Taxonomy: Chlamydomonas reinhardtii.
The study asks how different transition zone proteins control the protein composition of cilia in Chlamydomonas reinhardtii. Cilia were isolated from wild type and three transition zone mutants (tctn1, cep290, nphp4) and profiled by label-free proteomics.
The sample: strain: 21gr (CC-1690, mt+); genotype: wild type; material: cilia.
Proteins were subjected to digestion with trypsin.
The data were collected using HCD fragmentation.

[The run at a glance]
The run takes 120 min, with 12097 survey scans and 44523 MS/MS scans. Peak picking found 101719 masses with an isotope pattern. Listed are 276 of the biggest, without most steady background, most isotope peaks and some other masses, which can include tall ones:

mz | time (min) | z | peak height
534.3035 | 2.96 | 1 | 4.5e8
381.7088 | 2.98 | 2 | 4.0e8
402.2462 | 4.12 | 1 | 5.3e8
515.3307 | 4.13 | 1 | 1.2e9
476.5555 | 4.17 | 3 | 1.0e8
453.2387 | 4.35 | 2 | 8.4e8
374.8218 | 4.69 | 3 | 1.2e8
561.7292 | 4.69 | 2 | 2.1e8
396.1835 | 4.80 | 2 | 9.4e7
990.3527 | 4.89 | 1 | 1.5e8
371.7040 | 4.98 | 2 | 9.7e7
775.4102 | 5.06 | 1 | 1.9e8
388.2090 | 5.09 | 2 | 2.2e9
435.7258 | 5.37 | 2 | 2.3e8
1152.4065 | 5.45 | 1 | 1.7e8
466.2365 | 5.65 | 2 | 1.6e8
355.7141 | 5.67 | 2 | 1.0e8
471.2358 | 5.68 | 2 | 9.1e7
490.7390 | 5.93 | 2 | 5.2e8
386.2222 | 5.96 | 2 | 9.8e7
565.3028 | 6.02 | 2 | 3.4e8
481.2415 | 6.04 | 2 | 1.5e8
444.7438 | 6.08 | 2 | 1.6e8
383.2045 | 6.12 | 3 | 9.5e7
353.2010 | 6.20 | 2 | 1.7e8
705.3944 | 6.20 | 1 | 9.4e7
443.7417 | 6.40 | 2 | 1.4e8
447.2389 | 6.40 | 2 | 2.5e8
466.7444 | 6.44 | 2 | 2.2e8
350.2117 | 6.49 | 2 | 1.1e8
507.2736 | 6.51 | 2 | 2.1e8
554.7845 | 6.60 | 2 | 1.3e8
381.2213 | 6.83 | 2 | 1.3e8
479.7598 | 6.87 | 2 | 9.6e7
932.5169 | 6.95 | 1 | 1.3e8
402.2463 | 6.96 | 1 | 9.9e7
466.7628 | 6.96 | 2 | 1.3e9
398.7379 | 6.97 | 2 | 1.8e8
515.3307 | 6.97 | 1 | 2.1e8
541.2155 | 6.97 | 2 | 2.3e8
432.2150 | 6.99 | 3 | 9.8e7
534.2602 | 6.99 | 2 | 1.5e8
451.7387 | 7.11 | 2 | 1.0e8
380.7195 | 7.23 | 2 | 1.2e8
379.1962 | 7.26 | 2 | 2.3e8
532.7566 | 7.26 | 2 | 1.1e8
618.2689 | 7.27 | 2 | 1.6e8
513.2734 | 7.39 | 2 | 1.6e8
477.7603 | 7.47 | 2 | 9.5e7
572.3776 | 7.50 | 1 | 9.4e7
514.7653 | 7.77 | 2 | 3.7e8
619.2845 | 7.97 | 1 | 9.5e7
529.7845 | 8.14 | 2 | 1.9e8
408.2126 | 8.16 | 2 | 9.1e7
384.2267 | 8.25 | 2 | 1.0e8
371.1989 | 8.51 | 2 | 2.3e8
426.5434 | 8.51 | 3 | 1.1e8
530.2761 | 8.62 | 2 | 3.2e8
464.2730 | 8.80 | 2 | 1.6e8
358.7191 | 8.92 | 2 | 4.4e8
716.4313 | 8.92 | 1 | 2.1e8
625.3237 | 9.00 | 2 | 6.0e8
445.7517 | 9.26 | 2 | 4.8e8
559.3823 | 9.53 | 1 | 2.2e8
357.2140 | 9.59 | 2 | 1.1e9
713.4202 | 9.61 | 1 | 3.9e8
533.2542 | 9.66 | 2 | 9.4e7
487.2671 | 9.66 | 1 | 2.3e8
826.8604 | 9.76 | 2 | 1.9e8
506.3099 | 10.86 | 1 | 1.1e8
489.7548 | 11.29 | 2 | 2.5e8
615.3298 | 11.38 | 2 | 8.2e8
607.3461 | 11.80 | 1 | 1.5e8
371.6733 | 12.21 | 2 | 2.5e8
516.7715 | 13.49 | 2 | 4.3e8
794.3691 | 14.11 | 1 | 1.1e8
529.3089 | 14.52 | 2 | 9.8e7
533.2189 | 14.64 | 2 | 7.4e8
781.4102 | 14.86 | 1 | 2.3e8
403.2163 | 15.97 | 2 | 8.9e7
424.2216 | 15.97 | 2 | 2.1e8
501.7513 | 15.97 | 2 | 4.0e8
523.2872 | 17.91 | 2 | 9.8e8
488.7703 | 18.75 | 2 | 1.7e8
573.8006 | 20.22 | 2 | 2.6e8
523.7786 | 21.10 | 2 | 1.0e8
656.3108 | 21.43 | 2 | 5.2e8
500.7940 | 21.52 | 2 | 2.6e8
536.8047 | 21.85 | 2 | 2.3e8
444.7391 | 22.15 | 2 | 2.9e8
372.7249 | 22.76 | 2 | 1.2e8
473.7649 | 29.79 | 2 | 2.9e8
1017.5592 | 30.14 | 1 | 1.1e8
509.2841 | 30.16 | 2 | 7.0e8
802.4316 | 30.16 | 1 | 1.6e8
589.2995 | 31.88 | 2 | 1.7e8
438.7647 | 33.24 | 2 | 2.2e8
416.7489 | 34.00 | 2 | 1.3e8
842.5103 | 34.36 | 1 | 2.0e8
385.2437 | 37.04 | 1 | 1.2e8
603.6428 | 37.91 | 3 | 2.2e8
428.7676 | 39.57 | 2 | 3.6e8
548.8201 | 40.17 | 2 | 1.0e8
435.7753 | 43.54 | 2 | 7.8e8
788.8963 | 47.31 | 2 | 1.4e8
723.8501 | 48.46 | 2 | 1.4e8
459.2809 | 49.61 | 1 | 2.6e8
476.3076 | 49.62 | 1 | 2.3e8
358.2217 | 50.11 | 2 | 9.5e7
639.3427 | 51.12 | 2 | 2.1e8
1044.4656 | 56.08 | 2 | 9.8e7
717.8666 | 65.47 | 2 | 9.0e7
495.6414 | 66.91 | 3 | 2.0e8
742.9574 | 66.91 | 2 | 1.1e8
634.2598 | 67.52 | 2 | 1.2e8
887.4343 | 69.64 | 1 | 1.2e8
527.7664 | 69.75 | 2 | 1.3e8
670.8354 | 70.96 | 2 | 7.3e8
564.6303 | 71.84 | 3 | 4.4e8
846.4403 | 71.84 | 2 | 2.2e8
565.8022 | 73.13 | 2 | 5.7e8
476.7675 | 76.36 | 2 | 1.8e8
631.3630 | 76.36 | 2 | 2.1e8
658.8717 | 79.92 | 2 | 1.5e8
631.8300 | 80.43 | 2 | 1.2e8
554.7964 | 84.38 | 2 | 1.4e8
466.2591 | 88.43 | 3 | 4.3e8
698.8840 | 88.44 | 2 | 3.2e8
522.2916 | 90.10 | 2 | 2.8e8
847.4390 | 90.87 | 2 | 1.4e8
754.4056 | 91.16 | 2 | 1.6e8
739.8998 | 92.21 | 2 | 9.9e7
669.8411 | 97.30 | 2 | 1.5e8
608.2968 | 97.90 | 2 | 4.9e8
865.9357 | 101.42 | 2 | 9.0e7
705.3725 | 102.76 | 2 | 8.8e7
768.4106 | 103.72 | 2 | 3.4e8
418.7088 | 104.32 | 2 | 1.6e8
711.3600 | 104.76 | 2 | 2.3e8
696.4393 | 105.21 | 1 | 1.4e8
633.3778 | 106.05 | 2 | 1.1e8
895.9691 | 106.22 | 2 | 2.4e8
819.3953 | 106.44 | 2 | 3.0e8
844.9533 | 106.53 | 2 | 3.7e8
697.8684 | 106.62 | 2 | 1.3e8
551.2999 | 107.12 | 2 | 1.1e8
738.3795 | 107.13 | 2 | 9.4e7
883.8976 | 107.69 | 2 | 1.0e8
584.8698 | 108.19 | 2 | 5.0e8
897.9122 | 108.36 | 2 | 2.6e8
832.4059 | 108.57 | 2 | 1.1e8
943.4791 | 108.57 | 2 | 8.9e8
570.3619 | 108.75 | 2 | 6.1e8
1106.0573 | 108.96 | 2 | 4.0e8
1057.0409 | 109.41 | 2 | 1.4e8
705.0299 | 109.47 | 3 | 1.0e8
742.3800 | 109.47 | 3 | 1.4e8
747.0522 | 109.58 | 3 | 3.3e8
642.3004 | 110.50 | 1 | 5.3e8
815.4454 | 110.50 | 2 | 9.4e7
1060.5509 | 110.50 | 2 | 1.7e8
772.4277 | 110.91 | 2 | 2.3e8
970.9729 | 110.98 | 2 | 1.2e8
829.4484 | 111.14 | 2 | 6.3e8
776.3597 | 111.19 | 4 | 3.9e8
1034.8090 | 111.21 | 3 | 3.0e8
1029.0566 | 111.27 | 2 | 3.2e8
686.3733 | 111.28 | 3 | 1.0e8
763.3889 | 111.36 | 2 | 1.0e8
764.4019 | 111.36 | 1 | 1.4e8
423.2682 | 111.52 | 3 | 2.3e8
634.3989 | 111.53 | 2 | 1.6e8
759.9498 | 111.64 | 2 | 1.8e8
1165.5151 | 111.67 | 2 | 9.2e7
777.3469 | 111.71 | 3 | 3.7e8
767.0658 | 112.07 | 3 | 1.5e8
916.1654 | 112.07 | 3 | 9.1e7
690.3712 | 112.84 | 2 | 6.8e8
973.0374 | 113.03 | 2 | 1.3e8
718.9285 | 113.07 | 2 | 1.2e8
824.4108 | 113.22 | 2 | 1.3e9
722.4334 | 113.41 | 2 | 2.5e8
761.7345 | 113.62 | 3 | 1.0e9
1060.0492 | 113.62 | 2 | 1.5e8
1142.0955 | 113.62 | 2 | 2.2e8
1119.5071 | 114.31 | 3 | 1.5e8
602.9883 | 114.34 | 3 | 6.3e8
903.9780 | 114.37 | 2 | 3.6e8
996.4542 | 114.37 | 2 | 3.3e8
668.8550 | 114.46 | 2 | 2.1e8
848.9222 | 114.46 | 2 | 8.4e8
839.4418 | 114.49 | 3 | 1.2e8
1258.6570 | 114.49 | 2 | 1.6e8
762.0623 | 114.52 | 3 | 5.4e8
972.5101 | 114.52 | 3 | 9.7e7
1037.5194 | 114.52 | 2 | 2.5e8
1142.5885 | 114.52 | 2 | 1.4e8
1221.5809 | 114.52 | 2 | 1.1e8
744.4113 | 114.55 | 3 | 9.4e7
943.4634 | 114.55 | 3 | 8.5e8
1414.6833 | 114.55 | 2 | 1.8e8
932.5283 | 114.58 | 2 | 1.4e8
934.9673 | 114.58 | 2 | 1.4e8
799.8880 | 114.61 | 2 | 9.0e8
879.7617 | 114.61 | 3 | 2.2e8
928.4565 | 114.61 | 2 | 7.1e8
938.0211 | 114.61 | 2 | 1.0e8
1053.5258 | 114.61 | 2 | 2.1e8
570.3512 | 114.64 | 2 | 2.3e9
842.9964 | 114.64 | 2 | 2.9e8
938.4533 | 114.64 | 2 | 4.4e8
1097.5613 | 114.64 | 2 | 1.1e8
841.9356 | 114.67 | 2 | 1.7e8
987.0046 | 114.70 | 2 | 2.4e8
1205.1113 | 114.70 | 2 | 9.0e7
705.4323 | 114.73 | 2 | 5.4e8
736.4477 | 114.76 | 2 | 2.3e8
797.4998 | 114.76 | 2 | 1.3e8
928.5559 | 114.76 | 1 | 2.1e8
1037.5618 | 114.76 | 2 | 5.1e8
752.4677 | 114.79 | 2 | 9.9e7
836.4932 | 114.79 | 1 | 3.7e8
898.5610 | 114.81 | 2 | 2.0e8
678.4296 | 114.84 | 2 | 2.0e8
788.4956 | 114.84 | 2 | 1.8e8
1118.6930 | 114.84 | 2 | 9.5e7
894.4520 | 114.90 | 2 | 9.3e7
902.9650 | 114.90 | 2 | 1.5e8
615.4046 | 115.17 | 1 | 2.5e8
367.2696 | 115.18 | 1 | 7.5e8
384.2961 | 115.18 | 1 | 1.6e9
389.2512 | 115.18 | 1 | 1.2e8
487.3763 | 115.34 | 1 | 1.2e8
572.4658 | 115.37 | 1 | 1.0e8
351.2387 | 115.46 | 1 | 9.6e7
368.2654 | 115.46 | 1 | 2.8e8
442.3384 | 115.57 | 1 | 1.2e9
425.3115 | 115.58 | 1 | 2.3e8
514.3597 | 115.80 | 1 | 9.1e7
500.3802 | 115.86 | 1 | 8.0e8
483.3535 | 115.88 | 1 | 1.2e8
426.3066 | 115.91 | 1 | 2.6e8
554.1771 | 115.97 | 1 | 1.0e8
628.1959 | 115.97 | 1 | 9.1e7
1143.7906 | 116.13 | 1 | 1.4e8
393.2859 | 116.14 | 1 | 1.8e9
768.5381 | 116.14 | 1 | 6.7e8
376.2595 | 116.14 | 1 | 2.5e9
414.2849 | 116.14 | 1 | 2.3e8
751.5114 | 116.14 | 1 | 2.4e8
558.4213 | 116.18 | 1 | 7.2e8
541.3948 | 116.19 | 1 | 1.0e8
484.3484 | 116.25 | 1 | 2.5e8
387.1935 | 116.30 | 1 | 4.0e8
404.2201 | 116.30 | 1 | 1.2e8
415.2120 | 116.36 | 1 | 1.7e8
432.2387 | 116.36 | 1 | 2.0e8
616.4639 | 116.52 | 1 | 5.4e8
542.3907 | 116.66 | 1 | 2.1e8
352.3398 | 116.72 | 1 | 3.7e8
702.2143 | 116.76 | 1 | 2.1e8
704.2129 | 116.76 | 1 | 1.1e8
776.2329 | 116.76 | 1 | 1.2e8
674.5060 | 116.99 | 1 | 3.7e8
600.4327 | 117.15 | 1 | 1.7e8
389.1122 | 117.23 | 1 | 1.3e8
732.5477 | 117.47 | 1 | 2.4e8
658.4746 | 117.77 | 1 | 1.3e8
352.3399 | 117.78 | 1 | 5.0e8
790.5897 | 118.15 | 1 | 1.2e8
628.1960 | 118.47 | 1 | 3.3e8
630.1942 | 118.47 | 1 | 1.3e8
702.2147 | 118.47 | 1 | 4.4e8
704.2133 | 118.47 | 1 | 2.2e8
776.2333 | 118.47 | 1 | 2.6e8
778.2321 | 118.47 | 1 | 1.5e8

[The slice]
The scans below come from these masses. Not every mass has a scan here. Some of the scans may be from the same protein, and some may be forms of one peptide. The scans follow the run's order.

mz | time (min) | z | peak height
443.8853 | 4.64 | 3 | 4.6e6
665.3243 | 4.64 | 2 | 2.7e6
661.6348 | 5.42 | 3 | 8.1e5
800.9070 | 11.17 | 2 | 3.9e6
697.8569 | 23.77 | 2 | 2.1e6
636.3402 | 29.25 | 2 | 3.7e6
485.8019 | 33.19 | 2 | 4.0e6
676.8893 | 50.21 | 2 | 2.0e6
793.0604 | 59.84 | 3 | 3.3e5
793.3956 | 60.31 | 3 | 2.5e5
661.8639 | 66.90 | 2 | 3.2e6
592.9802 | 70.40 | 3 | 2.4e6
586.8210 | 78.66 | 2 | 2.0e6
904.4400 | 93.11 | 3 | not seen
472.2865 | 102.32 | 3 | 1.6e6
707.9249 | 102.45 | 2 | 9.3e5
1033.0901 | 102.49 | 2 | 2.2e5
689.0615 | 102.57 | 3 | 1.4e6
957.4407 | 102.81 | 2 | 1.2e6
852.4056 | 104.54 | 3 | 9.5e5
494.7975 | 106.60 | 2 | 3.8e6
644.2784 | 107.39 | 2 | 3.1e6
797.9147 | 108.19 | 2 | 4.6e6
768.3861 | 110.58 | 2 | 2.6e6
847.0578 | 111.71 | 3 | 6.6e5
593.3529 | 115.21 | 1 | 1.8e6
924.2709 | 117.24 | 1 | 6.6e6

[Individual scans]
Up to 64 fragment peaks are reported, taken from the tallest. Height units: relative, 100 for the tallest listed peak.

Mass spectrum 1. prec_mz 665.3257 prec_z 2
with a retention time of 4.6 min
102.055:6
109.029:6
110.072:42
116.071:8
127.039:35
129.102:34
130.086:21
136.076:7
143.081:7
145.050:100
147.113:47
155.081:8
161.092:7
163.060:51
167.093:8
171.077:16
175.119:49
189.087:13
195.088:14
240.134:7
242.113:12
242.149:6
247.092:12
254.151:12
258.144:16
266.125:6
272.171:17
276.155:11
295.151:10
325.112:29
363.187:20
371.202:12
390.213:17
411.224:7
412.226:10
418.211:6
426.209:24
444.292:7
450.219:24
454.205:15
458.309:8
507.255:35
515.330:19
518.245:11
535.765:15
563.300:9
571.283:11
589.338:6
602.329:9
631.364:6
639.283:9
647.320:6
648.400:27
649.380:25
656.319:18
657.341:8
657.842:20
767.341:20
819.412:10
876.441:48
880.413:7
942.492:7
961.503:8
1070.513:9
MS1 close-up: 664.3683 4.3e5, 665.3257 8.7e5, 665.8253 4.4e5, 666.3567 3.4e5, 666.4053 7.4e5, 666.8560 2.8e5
Interpreted peaks: 102.055 -> immonium E, 110.072 -> immonium H, 129.102 -> y1-H2O, 130.086 -> y1-NH3, 147.113 -> y1, 161.092 -> a2, 171.077 -> b2-H2O, 189.087 -> b2, 242.113 -> b3-H2O, 258.144 -> y2-H2O, 266.125 -> internal AGH, 276.155 -> y2, 363.187 -> y3, 426.209 -> a5, 450.219 -> y4, 454.205 -> b5, 507.255 -> y10++, 535.765 -> y11++, 563.300 -> y5, 571.283 -> y12++, 639.283 -> b8, 656.319 -> precursor-H2O++, 767.341 -> b9, 819.412 -> y8, 876.441 -> y9, 1070.513 -> y11
Candidate peptides:
- STAGHGGAQLSSEK (prob. 99%)

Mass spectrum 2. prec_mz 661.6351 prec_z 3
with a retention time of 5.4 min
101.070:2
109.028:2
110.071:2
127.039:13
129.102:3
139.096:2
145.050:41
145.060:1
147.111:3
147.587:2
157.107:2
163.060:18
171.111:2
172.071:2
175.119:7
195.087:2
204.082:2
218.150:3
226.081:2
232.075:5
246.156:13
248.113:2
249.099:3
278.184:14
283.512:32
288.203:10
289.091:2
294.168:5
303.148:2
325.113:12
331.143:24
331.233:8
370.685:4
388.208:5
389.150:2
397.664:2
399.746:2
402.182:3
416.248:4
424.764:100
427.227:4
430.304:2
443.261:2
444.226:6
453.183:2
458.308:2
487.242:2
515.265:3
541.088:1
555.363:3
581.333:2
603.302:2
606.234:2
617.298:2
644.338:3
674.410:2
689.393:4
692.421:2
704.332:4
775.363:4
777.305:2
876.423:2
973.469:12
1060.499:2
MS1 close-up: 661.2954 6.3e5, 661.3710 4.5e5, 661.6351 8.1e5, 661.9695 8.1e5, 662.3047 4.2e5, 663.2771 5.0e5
Interpreted peaks: 101.070 -> a1, 110.071 -> immonium H, 157.107 -> y1-H2O, 175.119 -> y1, 246.156 -> y2, 248.113 -> b2-H2O, 249.099 -> b2-NH3, 389.150 -> b8-NH3++, 397.664 -> b8++, 453.183 -> b9-NH3++, 487.242 -> y10++, 606.234 -> b6-NH3, 617.298 -> y6, 704.332 -> y7, 775.363 -> y8, 876.423 -> y9, 973.469 -> y10, 1060.499 -> y11
Candidate peptides:
- QHGNADGNQSPTASQAGDAR via the M+1 peak (prob. 90%)

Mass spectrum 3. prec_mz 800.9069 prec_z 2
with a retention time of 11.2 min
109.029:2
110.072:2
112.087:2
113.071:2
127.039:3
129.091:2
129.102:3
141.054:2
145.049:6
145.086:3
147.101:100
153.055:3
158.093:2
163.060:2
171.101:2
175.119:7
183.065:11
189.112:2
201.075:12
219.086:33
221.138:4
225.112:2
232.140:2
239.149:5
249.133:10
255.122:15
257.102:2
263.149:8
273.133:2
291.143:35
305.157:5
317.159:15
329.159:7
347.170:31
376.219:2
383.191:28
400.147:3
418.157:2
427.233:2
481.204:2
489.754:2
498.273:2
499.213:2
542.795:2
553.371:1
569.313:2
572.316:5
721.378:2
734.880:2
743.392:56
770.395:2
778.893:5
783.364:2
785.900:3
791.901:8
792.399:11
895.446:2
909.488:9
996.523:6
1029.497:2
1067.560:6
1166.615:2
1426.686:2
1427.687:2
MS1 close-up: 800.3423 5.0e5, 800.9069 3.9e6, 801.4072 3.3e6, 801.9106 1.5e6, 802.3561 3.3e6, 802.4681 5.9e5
Interpreted peaks: 112.087 -> immonium R-NH3, 158.093 -> y1-NH3, 175.119 -> y1, 232.140 -> y2, 400.147 -> b5-H2O, 418.157 -> b5, 498.273 -> y10-H2O++, 499.213 -> b6-H2O, 542.795 -> y11++, 572.316 -> y6, 734.880 -> y16-NH3++, 743.392 -> y16++, 791.901 -> precursor-H2O++, 792.399 -> precursor-NH3++, 909.488 -> y9-NH3, 996.523 -> y10-NH3, 1029.497 -> b11, 1067.560 -> y11-NH3, 1426.686 -> b16, 1427.687 -> b16 isotope
Candidate peptides:
- DGTGSVASPTRPTAAGR (prob. 90%)

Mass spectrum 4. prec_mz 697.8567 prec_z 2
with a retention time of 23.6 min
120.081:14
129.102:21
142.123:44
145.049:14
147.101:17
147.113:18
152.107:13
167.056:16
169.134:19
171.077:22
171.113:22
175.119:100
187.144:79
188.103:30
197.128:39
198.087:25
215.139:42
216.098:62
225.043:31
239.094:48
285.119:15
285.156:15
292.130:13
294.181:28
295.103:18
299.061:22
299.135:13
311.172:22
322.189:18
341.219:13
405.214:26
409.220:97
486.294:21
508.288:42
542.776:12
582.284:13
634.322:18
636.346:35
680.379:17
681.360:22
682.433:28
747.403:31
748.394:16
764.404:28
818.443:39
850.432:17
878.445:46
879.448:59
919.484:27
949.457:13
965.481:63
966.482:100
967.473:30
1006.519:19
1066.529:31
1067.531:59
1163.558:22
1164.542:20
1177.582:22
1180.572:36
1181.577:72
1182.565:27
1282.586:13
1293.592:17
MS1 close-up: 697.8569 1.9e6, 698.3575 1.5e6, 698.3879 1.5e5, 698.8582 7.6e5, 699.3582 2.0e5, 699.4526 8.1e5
Interpreted peaks: 120.081 -> immonium F, 175.119 -> y1, 187.144 -> a2, 197.128 -> b2-H2O, 215.139 -> b2, 311.172 -> b3-H2O, 322.189 -> y2, 409.220 -> y3, 508.288 -> y4, 636.346 -> y5, 764.404 -> y6, 878.445 -> y7, 965.481 -> y8, 1066.529 -> y9, 1180.572 -> y10
Candidate peptides:
- LTNTSNQQVSFR (prob. 99%)

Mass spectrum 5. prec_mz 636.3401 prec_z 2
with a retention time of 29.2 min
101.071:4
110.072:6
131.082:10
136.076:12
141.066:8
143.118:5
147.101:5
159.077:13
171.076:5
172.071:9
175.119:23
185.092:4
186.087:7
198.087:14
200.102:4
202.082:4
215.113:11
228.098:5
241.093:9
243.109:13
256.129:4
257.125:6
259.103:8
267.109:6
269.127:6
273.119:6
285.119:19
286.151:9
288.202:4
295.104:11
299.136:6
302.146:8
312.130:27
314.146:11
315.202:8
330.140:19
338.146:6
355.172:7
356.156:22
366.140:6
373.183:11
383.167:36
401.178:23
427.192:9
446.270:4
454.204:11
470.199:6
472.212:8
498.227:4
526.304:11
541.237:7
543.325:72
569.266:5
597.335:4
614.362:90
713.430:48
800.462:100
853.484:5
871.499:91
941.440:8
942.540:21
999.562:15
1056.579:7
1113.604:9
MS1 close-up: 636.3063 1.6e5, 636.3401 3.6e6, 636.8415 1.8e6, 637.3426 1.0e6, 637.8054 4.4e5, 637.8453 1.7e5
Interpreted peaks: 131.082 -> a2, 141.066 -> b2-H2O, 159.077 -> b2, 172.071 -> internal GGG, 175.119 -> y1, 185.092 -> internal PS, 186.087 -> internal GGA, 198.087 -> b3-H2O, 200.102 -> internal GAA, 202.082 -> internal SGG, 243.109 -> internal GGGA, 256.129 -> internal APS, 257.125 -> internal GGAA, 259.103 -> internal SGGG, 273.119 -> b4, 288.202 -> y2, 302.146 -> a5, 312.130 -> b5-H2O, 330.140 -> b5, 373.183 -> a6, 383.167 -> b6-H2O, 401.178 -> b6, 446.270 -> y4, 454.204 -> b7-H2O, 472.212 -> b7, 541.237 -> b8-H2O, 543.325 -> y5, 597.335 -> y6-NH3, 614.362 -> y6, 713.430 -> y7, 800.462 -> y8, 853.484 -> y9-H2O, 871.499 -> y9, 942.540 -> y10, 999.562 -> y11, 1056.579 -> y12, 1113.604 -> y13
Candidate peptides:
- ASGGGAASVAPSALR (prob. 99%)

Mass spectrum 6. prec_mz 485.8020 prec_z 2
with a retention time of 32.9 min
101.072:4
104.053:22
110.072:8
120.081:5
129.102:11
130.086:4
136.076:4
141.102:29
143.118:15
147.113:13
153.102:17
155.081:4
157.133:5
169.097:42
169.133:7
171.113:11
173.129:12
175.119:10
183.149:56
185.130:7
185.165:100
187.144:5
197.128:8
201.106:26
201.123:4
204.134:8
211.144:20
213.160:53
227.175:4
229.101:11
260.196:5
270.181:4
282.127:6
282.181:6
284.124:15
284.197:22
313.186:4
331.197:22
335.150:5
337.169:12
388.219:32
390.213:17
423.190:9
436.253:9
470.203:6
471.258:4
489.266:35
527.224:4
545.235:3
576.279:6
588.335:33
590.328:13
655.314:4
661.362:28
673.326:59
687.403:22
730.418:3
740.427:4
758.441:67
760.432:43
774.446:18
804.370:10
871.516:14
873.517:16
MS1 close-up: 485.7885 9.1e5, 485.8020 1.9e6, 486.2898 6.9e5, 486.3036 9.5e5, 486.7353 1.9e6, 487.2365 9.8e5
Interpreted peaks: 129.102 -> y1-H2O, 130.086 -> y1-NH3, 147.113 -> y1, 185.165 -> a2, 213.160 -> b2, 270.181 -> internal AVV, 284.197 -> b3, 313.186 -> y3-H2O, 331.197 -> y3, 388.219 -> y4, 471.258 -> y5-H2O, 489.266 -> y5, 588.335 -> y6, 687.403 -> y7, 740.427 -> y8-H2O, 758.441 -> y8, 871.516 -> y9
Candidate peptides:
- VLAVVTGPSK (prob. 99%)
Likely interfering peptide: APMPGEWGK/2 at m/z 486.74, with 169.097 -> b2, 204.134 -> y2, 390.213 -> y3, 576.279 -> y5, 673.326 -> y6, 804.370 -> y7

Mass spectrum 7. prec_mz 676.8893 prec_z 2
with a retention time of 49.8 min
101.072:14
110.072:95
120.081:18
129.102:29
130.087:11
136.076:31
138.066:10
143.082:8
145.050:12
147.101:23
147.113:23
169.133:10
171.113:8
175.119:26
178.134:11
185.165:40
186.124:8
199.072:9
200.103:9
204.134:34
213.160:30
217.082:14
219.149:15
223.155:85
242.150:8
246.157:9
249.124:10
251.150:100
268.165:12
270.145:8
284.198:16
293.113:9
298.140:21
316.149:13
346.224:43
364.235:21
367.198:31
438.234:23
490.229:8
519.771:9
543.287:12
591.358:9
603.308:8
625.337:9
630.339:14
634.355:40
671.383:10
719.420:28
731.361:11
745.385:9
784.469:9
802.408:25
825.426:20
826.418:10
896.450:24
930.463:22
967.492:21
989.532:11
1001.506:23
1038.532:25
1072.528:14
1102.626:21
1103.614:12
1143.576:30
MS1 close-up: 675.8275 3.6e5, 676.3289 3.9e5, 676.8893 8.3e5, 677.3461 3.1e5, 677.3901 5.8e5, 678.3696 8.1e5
Interpreted peaks: 101.072 -> immonium Q, 110.072 -> immonium H, 129.102 -> y1-H2O, 130.087 -> y1-NH3, 136.076 -> immonium Y, 147.113 -> y1, 171.113 -> internal VA, 185.165 -> internal LV-CO, 186.124 -> y2-H2O, 204.134 -> y2, 213.160 -> internal LV, 223.155 -> a2, 251.150 -> b2, 268.165 -> internal PVA, 346.224 -> b3-H2O, 364.235 -> b3, 367.198 -> y3, 438.234 -> y4, 591.358 -> b5, 634.355 -> y6, 719.420 -> b6, 745.385 -> y7-NH3, 1102.626 -> y10
Candidate peptides:
- HLLVQQPVAYGK (prob. 99%)
Likely interfering peptide: DTVAAAAEHLEAR/2 at m/z 677.34, with 175.119 -> y1, 217.082 -> b2, 246.157 -> y2, 316.149 -> b3, 825.426 -> y7, 967.492 -> y9, 1038.532 -> y10

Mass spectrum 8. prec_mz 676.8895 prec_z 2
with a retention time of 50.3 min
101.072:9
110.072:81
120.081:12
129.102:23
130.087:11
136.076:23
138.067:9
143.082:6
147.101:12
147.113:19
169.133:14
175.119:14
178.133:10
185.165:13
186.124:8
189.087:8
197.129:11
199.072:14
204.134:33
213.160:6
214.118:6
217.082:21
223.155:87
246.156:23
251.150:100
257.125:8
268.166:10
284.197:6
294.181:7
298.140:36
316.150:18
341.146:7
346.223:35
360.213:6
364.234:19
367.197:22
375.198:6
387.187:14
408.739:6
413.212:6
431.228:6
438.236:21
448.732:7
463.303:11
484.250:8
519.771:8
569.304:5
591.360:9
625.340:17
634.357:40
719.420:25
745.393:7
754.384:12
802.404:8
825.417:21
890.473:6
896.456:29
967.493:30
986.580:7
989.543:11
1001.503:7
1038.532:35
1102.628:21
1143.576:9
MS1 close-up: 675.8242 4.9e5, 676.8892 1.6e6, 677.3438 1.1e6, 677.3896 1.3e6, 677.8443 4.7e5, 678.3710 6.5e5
Same precursor as scan 7. The peaks in common include that scan's b5, b6, y1, y2, y3, y4, y6 and y10.
Interpreted peaks: 101.072 -> immonium Q, 110.072 -> immonium H, 129.102 -> y1-H2O, 130.087 -> y1-NH3, 136.076 -> immonium Y, 147.113 -> y1, 169.133 -> internal PV-CO, 185.165 -> internal LV-CO, 186.124 -> y2-H2O, 197.129 -> internal PV, 204.134 -> y2, 213.160 -> internal LV, 223.155 -> a2, 251.150 -> b2, 257.125 -> internal QQ, 268.166 -> internal PVA, 346.223 -> b3-H2O, 360.213 -> b6++, 364.234 -> b3, 367.197 -> y3, 408.739 -> b7++, 431.228 -> internal PVAY, 438.236 -> y4, 463.303 -> b4, 591.360 -> b5, 634.357 -> y6, 719.420 -> b6, 745.393 -> y7-NH3, 890.473 -> y8, 986.580 -> b9, 989.543 -> y9, 1102.628 -> y10
Candidate peptides:
- HLLVQQPVAYGK (prob. 99%)
Likely interfering peptide: DTVAAAAEHLEAR/2 at m/z 677.34, with 175.119 -> y1, 217.082 -> b2, 246.156 -> y2, 316.150 -> b3, 375.198 -> y3, 387.187 -> b4, 625.340 -> y5, 754.384 -> y6, 825.417 -> y7, 896.456 -> y8, 967.493 -> y9, 1038.532 -> y10

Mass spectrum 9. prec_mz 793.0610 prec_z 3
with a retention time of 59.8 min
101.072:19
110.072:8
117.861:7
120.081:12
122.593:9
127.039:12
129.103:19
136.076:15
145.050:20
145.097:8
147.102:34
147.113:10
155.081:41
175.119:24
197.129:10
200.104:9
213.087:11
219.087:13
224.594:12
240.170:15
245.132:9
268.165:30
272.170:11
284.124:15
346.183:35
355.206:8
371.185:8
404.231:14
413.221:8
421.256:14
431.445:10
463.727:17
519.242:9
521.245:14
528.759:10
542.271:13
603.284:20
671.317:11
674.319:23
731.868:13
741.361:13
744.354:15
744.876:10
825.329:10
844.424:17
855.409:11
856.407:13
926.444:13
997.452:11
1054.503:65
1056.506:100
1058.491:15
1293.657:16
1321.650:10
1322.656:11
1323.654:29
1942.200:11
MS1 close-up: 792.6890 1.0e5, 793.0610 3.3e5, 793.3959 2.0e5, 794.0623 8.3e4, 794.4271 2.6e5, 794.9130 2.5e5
Interpreted peaks: 101.072 -> immonium Q, 155.081 -> internal PG, 175.119 -> y1, 200.104 -> internal QA, 213.087 -> internal PD, 268.165 -> internal PGL, 284.124 -> internal PDA, 346.183 -> y3, 371.185 -> b6++, 413.221 -> b3, 463.727 -> b8++, 519.242 -> b9-NH3++, 528.759 -> y11++, 542.271 -> b4, 603.284 -> y6, 674.319 -> y7, 741.361 -> b6, 844.424 -> y9, 855.409 -> b7, 926.444 -> b8, 1054.503 -> b9, 1056.506 -> y11, 1293.657 -> a12, 1321.650 -> b12, 1322.656 -> b12 isotope, 1323.654 -> y14
Candidate peptides:
- RQQEQANAQPGLPDAVAAADGNR (prob. 99%)

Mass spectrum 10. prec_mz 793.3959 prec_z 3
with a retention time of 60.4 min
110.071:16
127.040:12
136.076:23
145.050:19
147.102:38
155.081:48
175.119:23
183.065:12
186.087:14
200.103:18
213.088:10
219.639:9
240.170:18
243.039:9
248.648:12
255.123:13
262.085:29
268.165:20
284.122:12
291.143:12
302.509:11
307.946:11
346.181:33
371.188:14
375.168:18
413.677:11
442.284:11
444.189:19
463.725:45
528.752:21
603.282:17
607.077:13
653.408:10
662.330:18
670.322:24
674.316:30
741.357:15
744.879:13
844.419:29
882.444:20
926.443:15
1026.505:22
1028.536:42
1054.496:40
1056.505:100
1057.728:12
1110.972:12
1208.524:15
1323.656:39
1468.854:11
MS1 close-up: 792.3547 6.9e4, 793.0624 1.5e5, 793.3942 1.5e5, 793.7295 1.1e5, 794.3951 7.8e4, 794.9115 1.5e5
Interpreted peaks: 155.081 -> internal PG, 175.119 -> y1, 186.087 -> internal AN, 200.103 -> internal QA, 213.088 -> internal PD, 268.165 -> internal PGL, 284.122 -> internal PDA, 346.181 -> y3, 371.188 -> b6++, 444.189 -> y4-NH3, 463.725 -> b8++, 528.752 -> y11++, 603.282 -> y6, 662.330 -> y14++, 670.322 -> b5, 674.316 -> y7, 741.357 -> b6, 844.419 -> y9, 926.443 -> b8, 1026.505 -> a9, 1054.496 -> b9, 1056.505 -> y11, 1323.656 -> y14
Candidate peptides:
- RQQEQANAQPGLPDAVAAADGNR via the M+1 peak (prob. 90%)

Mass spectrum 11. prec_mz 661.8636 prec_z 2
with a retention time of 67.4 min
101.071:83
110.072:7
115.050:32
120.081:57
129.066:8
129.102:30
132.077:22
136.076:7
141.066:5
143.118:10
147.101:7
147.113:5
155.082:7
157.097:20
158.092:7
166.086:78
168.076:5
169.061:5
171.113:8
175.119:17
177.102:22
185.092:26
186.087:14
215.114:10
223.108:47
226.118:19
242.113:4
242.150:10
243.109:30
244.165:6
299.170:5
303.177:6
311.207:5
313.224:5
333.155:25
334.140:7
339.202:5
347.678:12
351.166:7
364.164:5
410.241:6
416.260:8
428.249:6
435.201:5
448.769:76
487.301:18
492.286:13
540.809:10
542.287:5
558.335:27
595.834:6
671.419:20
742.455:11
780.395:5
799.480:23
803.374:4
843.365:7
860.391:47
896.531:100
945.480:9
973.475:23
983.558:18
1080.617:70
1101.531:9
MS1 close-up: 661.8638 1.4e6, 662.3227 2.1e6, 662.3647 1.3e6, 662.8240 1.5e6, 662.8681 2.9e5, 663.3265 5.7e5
Interpreted peaks: 101.071 -> immonium Q, 115.050 -> b2, 129.066 -> internal GA, 155.082 -> internal PG, 157.097 -> internal PS-CO, 158.092 -> y1-NH3, 175.119 -> y1, 185.092 -> internal PS, 186.087 -> internal GQ, 215.114 -> a3, 226.118 -> internal QP, 242.113 -> internal SPG, 242.150 -> internal LQ, 243.109 -> b3, 303.177 -> y2, 339.202 -> internal PGAL, 410.241 -> internal PGALA, 416.260 -> y3, 448.769 -> y9++, 487.301 -> y4, 492.286 -> y10++, 540.809 -> y11++, 558.335 -> y5, 595.834 -> y12-H2O++, 671.419 -> y6, 742.455 -> y7, 799.480 -> y8, 896.531 -> y9, 983.558 -> y10, 1080.617 -> y11
Candidate peptides:
- GGQPSPGALAALQR (prob. 99%)

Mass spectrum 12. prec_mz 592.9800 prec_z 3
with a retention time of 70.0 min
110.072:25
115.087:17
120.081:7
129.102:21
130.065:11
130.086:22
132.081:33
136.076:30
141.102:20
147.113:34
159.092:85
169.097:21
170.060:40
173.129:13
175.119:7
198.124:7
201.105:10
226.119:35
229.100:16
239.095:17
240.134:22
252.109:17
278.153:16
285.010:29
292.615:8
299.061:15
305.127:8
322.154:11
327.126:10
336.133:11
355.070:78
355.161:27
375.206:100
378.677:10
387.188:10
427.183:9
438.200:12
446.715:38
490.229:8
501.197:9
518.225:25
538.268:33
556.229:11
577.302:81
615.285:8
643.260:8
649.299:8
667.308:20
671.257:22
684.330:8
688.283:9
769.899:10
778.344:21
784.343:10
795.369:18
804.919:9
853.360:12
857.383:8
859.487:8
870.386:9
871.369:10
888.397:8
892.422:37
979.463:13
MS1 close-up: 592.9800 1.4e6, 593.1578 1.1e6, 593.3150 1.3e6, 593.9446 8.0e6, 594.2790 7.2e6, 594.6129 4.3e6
Interpreted peaks: 141.102 -> a2, 169.097 -> b2, 175.119 -> y1, 240.134 -> b3, 577.302 -> y10++, 804.919 -> y15++
Candidate peptides:
- APAAVVDPLAPEEEGRR (prob. 90%)
Likely interfering peptide: WYNHSLSPQEYPMK/3 at m/z 593.94, with 147.113 -> y1, 278.153 -> y2, 375.206 -> y3, 538.268 -> y4, 667.308 -> y5, 688.283 -> b5, 795.369 -> y6, 888.397 -> b7, 892.422 -> y7

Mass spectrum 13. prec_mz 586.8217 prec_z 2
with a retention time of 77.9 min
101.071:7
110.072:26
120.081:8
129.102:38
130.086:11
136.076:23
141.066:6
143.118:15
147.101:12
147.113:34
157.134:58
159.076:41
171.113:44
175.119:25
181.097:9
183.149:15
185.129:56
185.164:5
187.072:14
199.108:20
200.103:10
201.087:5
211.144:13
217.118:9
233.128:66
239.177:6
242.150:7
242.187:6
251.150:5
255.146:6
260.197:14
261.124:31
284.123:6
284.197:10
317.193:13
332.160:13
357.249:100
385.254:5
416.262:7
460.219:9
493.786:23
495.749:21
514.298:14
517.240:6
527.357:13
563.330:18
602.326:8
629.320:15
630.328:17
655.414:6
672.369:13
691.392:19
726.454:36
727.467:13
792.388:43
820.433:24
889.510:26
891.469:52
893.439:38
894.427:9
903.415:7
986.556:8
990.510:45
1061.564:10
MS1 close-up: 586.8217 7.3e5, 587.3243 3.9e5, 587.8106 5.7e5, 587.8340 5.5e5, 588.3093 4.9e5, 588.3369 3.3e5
Interpreted peaks: 101.071 -> immonium Q, 129.102 -> y1-H2O, 130.086 -> y1-NH3, 136.076 -> immonium Y, 147.113 -> y1, 159.076 -> a2, 187.072 -> b2, 242.187 -> y2-H2O, 260.197 -> y2, 284.123 -> b3, 332.160 -> internal APY, 357.249 -> y3, 460.219 -> internal PYAQ, 493.786 -> y9++, 517.240 -> internal PYAQG, 527.357 -> y5, 630.328 -> internal PYAQGI, 655.414 -> y6, 726.454 -> y7, 889.510 -> y8, 986.556 -> y9
Candidate peptides:
- DAPYAQGIPLK (prob. 99%)
Likely interfering peptide: AIPTYDELPR/2 at m/z 587.81, with 175.119 -> y1, 185.129 -> b2, 385.254 -> y3, 514.298 -> y4, 792.388 -> y6, 893.439 -> y7

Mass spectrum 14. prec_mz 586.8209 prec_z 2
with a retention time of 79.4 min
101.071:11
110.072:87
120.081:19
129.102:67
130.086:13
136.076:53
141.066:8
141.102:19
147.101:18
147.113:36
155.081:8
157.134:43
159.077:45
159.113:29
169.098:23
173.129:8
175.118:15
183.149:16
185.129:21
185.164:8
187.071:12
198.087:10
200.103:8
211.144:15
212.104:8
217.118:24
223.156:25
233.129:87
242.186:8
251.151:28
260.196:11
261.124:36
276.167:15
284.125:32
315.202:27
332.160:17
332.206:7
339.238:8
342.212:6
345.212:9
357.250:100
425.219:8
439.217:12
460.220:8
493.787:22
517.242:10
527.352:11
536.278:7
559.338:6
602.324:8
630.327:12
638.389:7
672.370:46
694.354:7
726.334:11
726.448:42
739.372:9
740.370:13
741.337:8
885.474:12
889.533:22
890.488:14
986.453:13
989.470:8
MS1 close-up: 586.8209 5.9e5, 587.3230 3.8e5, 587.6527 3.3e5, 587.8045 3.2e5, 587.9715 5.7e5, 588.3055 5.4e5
Same precursor as scan 13, but 2 min later. Shared peaks include that scan's b2, b3, y1, y2, y3, y5, y7 and y9++.
Interpreted peaks: 101.071 -> immonium Q, 129.102 -> y1-H2O, 130.086 -> y1-NH3, 136.076 -> immonium Y, 147.113 -> y1, 159.077 -> a2, 187.071 -> b2, 242.186 -> y2-H2O, 260.196 -> y2, 284.125 -> b3, 332.160 -> internal APY, 339.238 -> y3-H2O, 357.250 -> y3, 460.220 -> internal PYAQ, 493.787 -> y9++, 517.242 -> internal PYAQG, 527.352 -> y5, 630.327 -> internal PYAQGI, 638.389 -> y6-NH3, 726.448 -> y7
Candidate peptides:
- DAPYAQGIPLK (prob. 99%)

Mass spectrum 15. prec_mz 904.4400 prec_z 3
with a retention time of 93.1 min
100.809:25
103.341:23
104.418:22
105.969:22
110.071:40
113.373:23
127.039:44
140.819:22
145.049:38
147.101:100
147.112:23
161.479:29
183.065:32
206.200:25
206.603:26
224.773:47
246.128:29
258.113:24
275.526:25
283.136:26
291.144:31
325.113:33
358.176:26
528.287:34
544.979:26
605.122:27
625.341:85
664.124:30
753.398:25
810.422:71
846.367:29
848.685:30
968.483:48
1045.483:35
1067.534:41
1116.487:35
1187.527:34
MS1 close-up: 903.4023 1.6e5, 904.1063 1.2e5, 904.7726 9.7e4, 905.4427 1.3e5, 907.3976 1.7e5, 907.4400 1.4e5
Interpreted peaks: 528.287 -> y6, 625.341 -> y7, 753.398 -> y9, 810.422 -> y10, 846.367 -> b8, 968.483 -> y12, 1045.483 -> b10, 1067.534 -> y25-H2O++, 1187.527 -> b12
Candidate peptides:
- RMEAASAEAQAAQDAAAVSAGGAPPAGAGR via the M+1 peak (prob. 90%)

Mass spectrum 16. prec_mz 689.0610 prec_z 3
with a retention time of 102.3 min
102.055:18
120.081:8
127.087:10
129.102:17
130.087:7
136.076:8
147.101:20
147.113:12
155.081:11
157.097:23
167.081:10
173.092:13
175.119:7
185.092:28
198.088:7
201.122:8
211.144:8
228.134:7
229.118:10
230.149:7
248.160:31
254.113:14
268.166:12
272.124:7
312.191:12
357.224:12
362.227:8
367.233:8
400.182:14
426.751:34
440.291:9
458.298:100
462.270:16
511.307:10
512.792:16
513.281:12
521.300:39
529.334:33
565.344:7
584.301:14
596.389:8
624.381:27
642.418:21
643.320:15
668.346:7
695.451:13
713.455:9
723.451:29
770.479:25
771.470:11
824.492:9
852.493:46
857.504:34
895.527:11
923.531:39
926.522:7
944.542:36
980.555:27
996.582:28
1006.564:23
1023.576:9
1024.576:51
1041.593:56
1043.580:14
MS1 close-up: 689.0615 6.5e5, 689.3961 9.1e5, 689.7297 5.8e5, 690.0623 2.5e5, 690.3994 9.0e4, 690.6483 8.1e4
Interpreted peaks: 102.055 -> immonium E, 127.087 -> internal PG-CO, 129.102 -> y1-H2O, 130.087 -> y1-NH3, 147.113 -> y1, 155.081 -> internal PG, 157.097 -> internal PS-CO, 167.081 -> internal PS-H2O, 173.092 -> internal AT, 185.092 -> internal PS, 201.122 -> b2, 211.144 -> internal PL, 229.118 -> internal VE, 230.149 -> y2-H2O, 248.160 -> y2, 254.113 -> internal PSS-H2O, 268.166 -> internal PGI, 272.124 -> internal PSS, 312.191 -> internal PLT, 357.224 -> b3, 362.227 -> b7++, 367.233 -> internal PGIV, 400.182 -> internal PSSGA, 426.751 -> b8++, 440.291 -> y4-H2O, 458.298 -> y4, 462.270 -> b9++, 512.792 -> b10++, 521.300 -> y11++, 529.334 -> y5, 596.389 -> a6, 624.381 -> b6, 642.418 -> y6, 668.346 -> b14-NH3++, 695.451 -> y7-H2O, 713.455 -> y7, 723.451 -> b7, 770.479 -> y8, 852.493 -> b8, 857.504 -> y9, 923.531 -> b9, 926.522 -> y10-H2O, 944.542 -> y10, 996.582 -> a10, 1006.564 -> b10-H2O, 1023.576 -> y11-H2O, 1024.576 -> b10, 1041.593 -> y11
Candidate peptides:
- LSRPGIVEATPSSGAIAPLTK (prob. 99%)

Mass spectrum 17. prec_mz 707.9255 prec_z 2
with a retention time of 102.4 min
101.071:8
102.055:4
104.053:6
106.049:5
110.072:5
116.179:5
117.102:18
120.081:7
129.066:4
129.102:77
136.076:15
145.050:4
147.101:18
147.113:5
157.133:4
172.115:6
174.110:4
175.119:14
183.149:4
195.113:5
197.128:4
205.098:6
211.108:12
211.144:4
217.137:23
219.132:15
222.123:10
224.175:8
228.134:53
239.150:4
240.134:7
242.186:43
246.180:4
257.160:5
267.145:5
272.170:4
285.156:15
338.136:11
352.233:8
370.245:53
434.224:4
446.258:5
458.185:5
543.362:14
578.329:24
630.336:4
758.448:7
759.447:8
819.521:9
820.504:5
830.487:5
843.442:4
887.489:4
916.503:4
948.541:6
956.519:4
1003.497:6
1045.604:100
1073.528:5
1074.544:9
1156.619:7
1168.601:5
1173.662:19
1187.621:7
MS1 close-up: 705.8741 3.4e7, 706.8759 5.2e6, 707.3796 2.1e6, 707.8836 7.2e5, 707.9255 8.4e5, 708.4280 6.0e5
Interpreted peaks: 101.071 -> immonium Q, 102.055 -> immonium E, 136.076 -> immonium Y, 175.119 -> y1, 224.175 -> b2-H2O, 242.186 -> b2, 257.160 -> y2-NH3, 352.233 -> b3-H2O, 370.245 -> b3, 543.362 -> y5, 578.329 -> b5-H2O, 1045.604 -> y9, 1173.662 -> y10
Candidate peptides:
- LKQPELYGLVVR (prob. 99%)

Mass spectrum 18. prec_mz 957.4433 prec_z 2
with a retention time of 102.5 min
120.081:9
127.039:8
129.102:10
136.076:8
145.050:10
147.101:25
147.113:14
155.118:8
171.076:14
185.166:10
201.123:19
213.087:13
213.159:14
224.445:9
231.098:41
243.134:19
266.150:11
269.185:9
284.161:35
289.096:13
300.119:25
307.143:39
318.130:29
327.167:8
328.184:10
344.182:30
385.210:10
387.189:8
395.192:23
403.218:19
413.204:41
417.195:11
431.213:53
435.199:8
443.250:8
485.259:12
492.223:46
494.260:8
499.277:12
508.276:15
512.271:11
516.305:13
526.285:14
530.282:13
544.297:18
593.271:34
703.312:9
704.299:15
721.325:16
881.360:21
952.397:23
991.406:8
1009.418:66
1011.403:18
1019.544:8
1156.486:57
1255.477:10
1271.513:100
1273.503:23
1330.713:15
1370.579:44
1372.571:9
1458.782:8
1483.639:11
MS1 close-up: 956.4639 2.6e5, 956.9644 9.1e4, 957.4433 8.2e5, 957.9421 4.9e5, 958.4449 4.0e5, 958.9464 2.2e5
Interpreted peaks: 120.081 -> immonium F, 129.102 -> y1-H2O, 147.113 -> y1, 185.166 -> internal LV-CO, 201.123 -> b2, 213.087 -> internal TE-H2O, 213.159 -> internal LV, 231.098 -> internal TE, 243.134 -> internal EL, 284.161 -> b3-H2O, 289.096 -> internal C[Carbamidomethyl]Q, 300.119 -> internal STE-H2O, 307.143 -> y2, 318.130 -> internal STE, 328.184 -> internal LVD, 344.182 -> internal TEL, 403.218 -> a4, 413.204 -> b4-H2O, 431.213 -> b4, 435.199 -> y3, 443.250 -> internal TELV, 492.223 -> y4, 516.305 -> a5, 526.285 -> b5-H2O, 544.297 -> b5, 593.271 -> y5, 703.312 -> y6-H2O, 704.299 -> y6-NH3, 721.325 -> y6, 881.360 -> y7, 952.397 -> y8, 991.406 -> y9-H2O, 1009.418 -> y9, 1156.486 -> y10, 1271.513 -> y11, 1370.579 -> y12
Candidate peptides:
- LSTELVDFGAC[Carbamidomethyl]QTGQC[Carbamidomethyl]K (prob. 99%)

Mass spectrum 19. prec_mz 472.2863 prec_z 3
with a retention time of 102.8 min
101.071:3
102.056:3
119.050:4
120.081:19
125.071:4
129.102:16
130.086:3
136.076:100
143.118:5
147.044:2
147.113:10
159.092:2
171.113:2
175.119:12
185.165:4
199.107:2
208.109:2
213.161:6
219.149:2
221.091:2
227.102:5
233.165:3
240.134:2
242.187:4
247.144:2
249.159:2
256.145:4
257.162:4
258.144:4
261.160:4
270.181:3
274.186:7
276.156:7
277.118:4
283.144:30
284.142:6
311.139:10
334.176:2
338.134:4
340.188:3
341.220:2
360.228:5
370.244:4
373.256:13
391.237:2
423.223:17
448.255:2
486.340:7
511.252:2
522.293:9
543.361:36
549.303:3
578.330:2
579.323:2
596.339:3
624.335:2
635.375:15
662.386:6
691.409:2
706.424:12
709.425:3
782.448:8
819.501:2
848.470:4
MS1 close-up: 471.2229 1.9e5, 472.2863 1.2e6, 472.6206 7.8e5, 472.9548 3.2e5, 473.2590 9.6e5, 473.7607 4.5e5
Same neutral mass as scan 17, in a different charge state and at about the same time. The peaks in common include that scan's b2, b3, y1 and y5.
Interpreted peaks: 101.071 -> immonium Q, 102.056 -> immonium E, 136.076 -> immonium Y, 143.118 -> internal GL-CO, 171.113 -> internal GL, 175.119 -> y1, 185.165 -> internal LV-CO, 199.107 -> internal PE-CO, 213.161 -> internal LV, 221.091 -> internal YG, 227.102 -> internal PE, 242.187 -> b2, 257.162 -> y2-NH3, 270.181 -> internal GLV, 274.186 -> y2, 334.176 -> internal LYG, 340.188 -> internal PEL, 370.244 -> b3, 373.256 -> y3, 486.340 -> y4, 543.361 -> y5, 578.330 -> b5-H2O, 596.339 -> b5, 691.409 -> b6-H2O, 706.424 -> y6, 709.425 -> b6, 819.501 -> y7
Candidate peptides:
- LKQPELYGLVVR (prob. 99%)
Likely interfering peptide: YFIVFEK/2 at m/z 473.26, with 147.113 -> y1, 276.156 -> y2, 311.139 -> b2, 423.223 -> y3, 522.293 -> y4, 635.375 -> y5, 782.448 -> y6

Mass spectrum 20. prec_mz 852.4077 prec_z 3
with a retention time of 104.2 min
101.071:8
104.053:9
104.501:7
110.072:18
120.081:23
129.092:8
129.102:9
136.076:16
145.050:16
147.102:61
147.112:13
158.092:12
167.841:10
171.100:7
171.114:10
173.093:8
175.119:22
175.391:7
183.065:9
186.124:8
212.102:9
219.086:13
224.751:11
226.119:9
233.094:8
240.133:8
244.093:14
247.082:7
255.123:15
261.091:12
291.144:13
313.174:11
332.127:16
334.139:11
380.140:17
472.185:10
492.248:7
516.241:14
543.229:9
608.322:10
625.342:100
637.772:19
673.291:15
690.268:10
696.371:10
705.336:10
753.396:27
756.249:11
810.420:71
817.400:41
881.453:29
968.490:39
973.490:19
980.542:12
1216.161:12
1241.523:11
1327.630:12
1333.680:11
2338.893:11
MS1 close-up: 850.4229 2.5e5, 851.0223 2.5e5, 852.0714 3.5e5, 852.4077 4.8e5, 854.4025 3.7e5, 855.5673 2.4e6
Interpreted peaks: 101.071 -> immonium Q, 104.053 -> immonium M, 158.092 -> y1-NH3, 171.114 -> internal AV, 175.119 -> y1, 226.119 -> internal GAP, 233.094 -> a2, 244.093 -> internal QD, 261.091 -> b2, 313.174 -> y7++, 332.127 -> b3, 472.185 -> b5-H2O, 543.229 -> b6-H2O, 608.322 -> y7-NH3, 625.342 -> y7, 690.268 -> b7, 696.371 -> y8, 753.396 -> y9, 810.420 -> y10, 881.453 -> y11, 968.490 -> y12
Candidate peptides:
- MEAASAEAQAAQDAAAVSAGGAPPAGAGR via the M+1 peak (prob. 90%)

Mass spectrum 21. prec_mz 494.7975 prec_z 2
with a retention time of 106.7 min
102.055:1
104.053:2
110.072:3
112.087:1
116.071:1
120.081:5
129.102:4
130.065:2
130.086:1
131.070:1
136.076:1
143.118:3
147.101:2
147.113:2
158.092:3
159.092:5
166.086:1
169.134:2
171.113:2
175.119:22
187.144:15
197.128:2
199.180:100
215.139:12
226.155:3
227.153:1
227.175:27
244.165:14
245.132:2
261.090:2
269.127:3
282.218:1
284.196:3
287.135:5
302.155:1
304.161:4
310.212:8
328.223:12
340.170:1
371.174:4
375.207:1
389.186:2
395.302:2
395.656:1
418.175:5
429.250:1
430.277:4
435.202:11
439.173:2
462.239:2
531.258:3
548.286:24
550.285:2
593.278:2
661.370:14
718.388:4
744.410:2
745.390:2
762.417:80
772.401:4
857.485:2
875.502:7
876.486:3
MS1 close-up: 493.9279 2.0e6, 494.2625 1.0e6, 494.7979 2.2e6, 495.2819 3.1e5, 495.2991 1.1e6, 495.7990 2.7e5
Interpreted peaks: 102.055 -> immonium E, 104.053 -> immonium M, 112.087 -> immonium R-NH3, 158.092 -> y1-NH3, 175.119 -> y1, 187.144 -> internal IT-CO, 197.128 -> internal IT-H2O, 199.180 -> a2, 215.139 -> internal IT, 227.175 -> b2, 245.132 -> internal LM, 261.090 -> internal ME, 287.135 -> y2-NH3, 304.161 -> y2, 310.212 -> b3-H2O, 328.223 -> b3, 418.175 -> y3-NH3, 429.250 -> y7-H2O++, 435.202 -> y3, 531.258 -> y4-NH3, 548.286 -> y4, 661.370 -> y5, 744.410 -> y6-H2O, 745.390 -> y6-NH3, 762.417 -> y6, 857.485 -> y7-H2O, 875.502 -> y7
Candidate peptides:
- LITLLMER (prob. 99%)
Likely interfering peptide: LLGIMSMPK/2 at m/z 495.28, with 147.113 -> y1, 244.165 -> y2, 284.196 -> b3, 375.207 -> y3, 462.239 -> y4, 593.278 -> y5

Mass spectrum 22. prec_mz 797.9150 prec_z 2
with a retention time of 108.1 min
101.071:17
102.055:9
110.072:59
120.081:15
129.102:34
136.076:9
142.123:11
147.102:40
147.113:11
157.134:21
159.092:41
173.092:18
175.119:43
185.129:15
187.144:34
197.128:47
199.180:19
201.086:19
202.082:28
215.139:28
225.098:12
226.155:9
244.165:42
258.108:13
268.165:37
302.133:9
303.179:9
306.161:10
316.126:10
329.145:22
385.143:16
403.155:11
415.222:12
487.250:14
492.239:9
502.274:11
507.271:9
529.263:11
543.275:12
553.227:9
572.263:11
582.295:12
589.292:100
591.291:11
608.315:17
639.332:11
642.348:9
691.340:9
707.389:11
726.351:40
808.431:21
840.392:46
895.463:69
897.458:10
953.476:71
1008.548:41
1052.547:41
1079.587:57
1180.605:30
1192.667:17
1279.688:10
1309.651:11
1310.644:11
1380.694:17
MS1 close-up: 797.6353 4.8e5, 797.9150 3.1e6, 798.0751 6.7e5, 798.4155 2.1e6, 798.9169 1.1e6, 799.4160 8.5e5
Interpreted peaks: 120.081 -> immonium F, 175.119 -> y1, 202.082 -> b2, 303.179 -> y3, 316.126 -> b3, 385.143 -> b4-H2O, 403.155 -> b4, 507.271 -> y5, 591.291 -> y6-NH3, 608.315 -> y6, 707.389 -> y7, 808.431 -> y8, 895.463 -> y9, 1008.548 -> y10, 1079.587 -> y11, 1192.667 -> y12, 1279.688 -> y13
Candidate peptides:
- SNNSLAISTVTGFAGR (prob. 99%)
Likely interfering peptide: LTAEQVLNHPWMR/2 at m/z 797.91, with 215.139 -> b2, 306.161 -> y2, 415.222 -> b4, 492.239 -> y3, 543.275 -> b5, 589.292 -> y4, 642.348 -> b6, 726.351 -> y5, 840.392 -> y6, 953.476 -> y7, 1052.547 -> y8, 1180.605 -> y9, 1309.651 -> y10

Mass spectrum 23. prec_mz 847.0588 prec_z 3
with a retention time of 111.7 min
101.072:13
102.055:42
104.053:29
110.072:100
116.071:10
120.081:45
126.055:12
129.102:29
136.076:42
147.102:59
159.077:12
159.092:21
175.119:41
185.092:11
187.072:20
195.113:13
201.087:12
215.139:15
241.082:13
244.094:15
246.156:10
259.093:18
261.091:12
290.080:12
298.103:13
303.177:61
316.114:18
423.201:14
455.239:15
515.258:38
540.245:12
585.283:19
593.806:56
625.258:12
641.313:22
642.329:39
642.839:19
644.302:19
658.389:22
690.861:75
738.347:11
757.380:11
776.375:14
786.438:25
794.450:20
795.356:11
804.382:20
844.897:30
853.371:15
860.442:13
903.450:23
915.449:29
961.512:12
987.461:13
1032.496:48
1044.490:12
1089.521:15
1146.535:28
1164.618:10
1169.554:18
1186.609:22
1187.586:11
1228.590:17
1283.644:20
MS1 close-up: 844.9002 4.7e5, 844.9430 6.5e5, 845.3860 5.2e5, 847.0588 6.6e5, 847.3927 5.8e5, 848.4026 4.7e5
Interpreted peaks: 101.072 -> immonium Q, 102.055 -> immonium E, 120.081 -> immonium F, 159.092 -> immonium W, 175.119 -> y1, 303.177 -> y2, 423.201 -> internal QFF, 515.258 -> y4, 644.302 -> y5, 757.380 -> y6, 776.375 -> b6, 915.449 -> y8, 1044.490 -> y9, 1228.590 -> y11
Candidate peptides:
- AKDWQFFVC[Carbamidomethyl]EPSEGTLEPDQR (prob. 90%)

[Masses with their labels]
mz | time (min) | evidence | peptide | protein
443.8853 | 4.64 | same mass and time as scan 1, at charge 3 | STAGHGGAQLSSEK | Uncharacterized protein (A0A2K3E6E5)
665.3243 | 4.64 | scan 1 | STAGHGGAQLSSEK | Uncharacterized protein (A0A2K3E6E5)
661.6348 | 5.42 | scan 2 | QHGNADGNQSPTASQAGDAR via the M+1 peak | Uncharacterized protein (A0A2K3E6E5)
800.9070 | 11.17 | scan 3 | DGTGSVASPTRPTAAGR | Uncharacterized protein (A0A2K3E6E5)
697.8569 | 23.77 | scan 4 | LTNTSNQQVSFR | Uncharacterized protein (A0A2K3E6E5)
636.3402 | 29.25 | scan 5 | ASGGGAASVAPSALR | Uncharacterized protein (A0A2K3E6E5)
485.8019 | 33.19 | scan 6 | VLAVVTGPSK | Uncharacterized protein (A0A2K3E6E5)
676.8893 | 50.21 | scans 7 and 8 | HLLVQQPVAYGK | Uncharacterized protein (A0A2K3E6E5)
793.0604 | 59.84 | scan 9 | RQQEQANAQPGLPDAVAAADGNR | Uncharacterized protein (A0A2K3E6E5)
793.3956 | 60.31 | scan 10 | RQQEQANAQPGLPDAVAAADGNR via the M+1 peak | Uncharacterized protein (A0A2K3E6E5)
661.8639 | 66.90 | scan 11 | GGQPSPGALAALQR | Uncharacterized protein (A0A2K3E6E5)
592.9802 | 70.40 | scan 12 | APAAVVDPLAPEEEGRR | Uncharacterized protein (A0A2K3E6E5)
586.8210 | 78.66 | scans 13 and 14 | DAPYAQGIPLK | Uncharacterized protein (A0A2K3E6E5)
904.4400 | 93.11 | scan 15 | RMEAASAEAQAAQDAAAVSAGGAPPAGAGR via the M+1 peak | Uncharacterized protein (A0A2K3E6E5)
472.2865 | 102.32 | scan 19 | LKQPELYGLVVR | Uncharacterized protein (A0A2K3E6E5)
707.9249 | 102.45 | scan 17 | LKQPELYGLVVR | Uncharacterized protein (A0A2K3E6E5)
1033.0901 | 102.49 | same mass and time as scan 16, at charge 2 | LSRPGIVEATPSSGAIAPLTK | Uncharacterized protein (A0A2K3E6E5)
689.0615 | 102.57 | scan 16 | LSRPGIVEATPSSGAIAPLTK | Uncharacterized protein (A0A2K3E6E5)
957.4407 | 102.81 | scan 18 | LSTELVDFGAC[Carbamidomethyl]QTGQC[Carbamidomethyl]K | Uncharacterized protein (A0A2K3E6E5)
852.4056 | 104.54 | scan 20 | MEAASAEAQAAQDAAAVSAGGAPPAGAGR via the M+1 peak | Uncharacterized protein (A0A2K3E6E5)
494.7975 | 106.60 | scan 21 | LITLLMER | Uncharacterized protein (A0A2K3E6E5)
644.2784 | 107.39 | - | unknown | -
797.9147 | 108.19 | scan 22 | SNNSLAISTVTGFAGR | Uncharacterized protein (A0A2K3E6E5)
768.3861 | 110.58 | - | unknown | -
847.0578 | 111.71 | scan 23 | AKDWQFFVC[Carbamidomethyl]EPSEGTLEPDQR | Uncharacterized protein (A0A2K3E6E5)
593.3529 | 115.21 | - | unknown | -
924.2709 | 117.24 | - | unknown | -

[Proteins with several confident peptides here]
- Scans 1, 2, 3, 4, 5, 6, 7, 8, 9, 10, 11, 12, 13, 14, 15, 16, 17, 18, 19, 20, 21, 22 and 23: 19 peptides of Uncharacterized protein (CHLRE_01g025400v5, A0A2K3E6E5). These scans cover residues 1303-1323, 1416-1432, 1482-1495, 1506-1513, 1519-1575, 1579-1593, 1597-1629, 1666-1677, 1754-1770, 1797-1817, 1831-1841, 1952-1981, 2014-2023, 2129-2140 and 2144-2155 of its 4929 residues.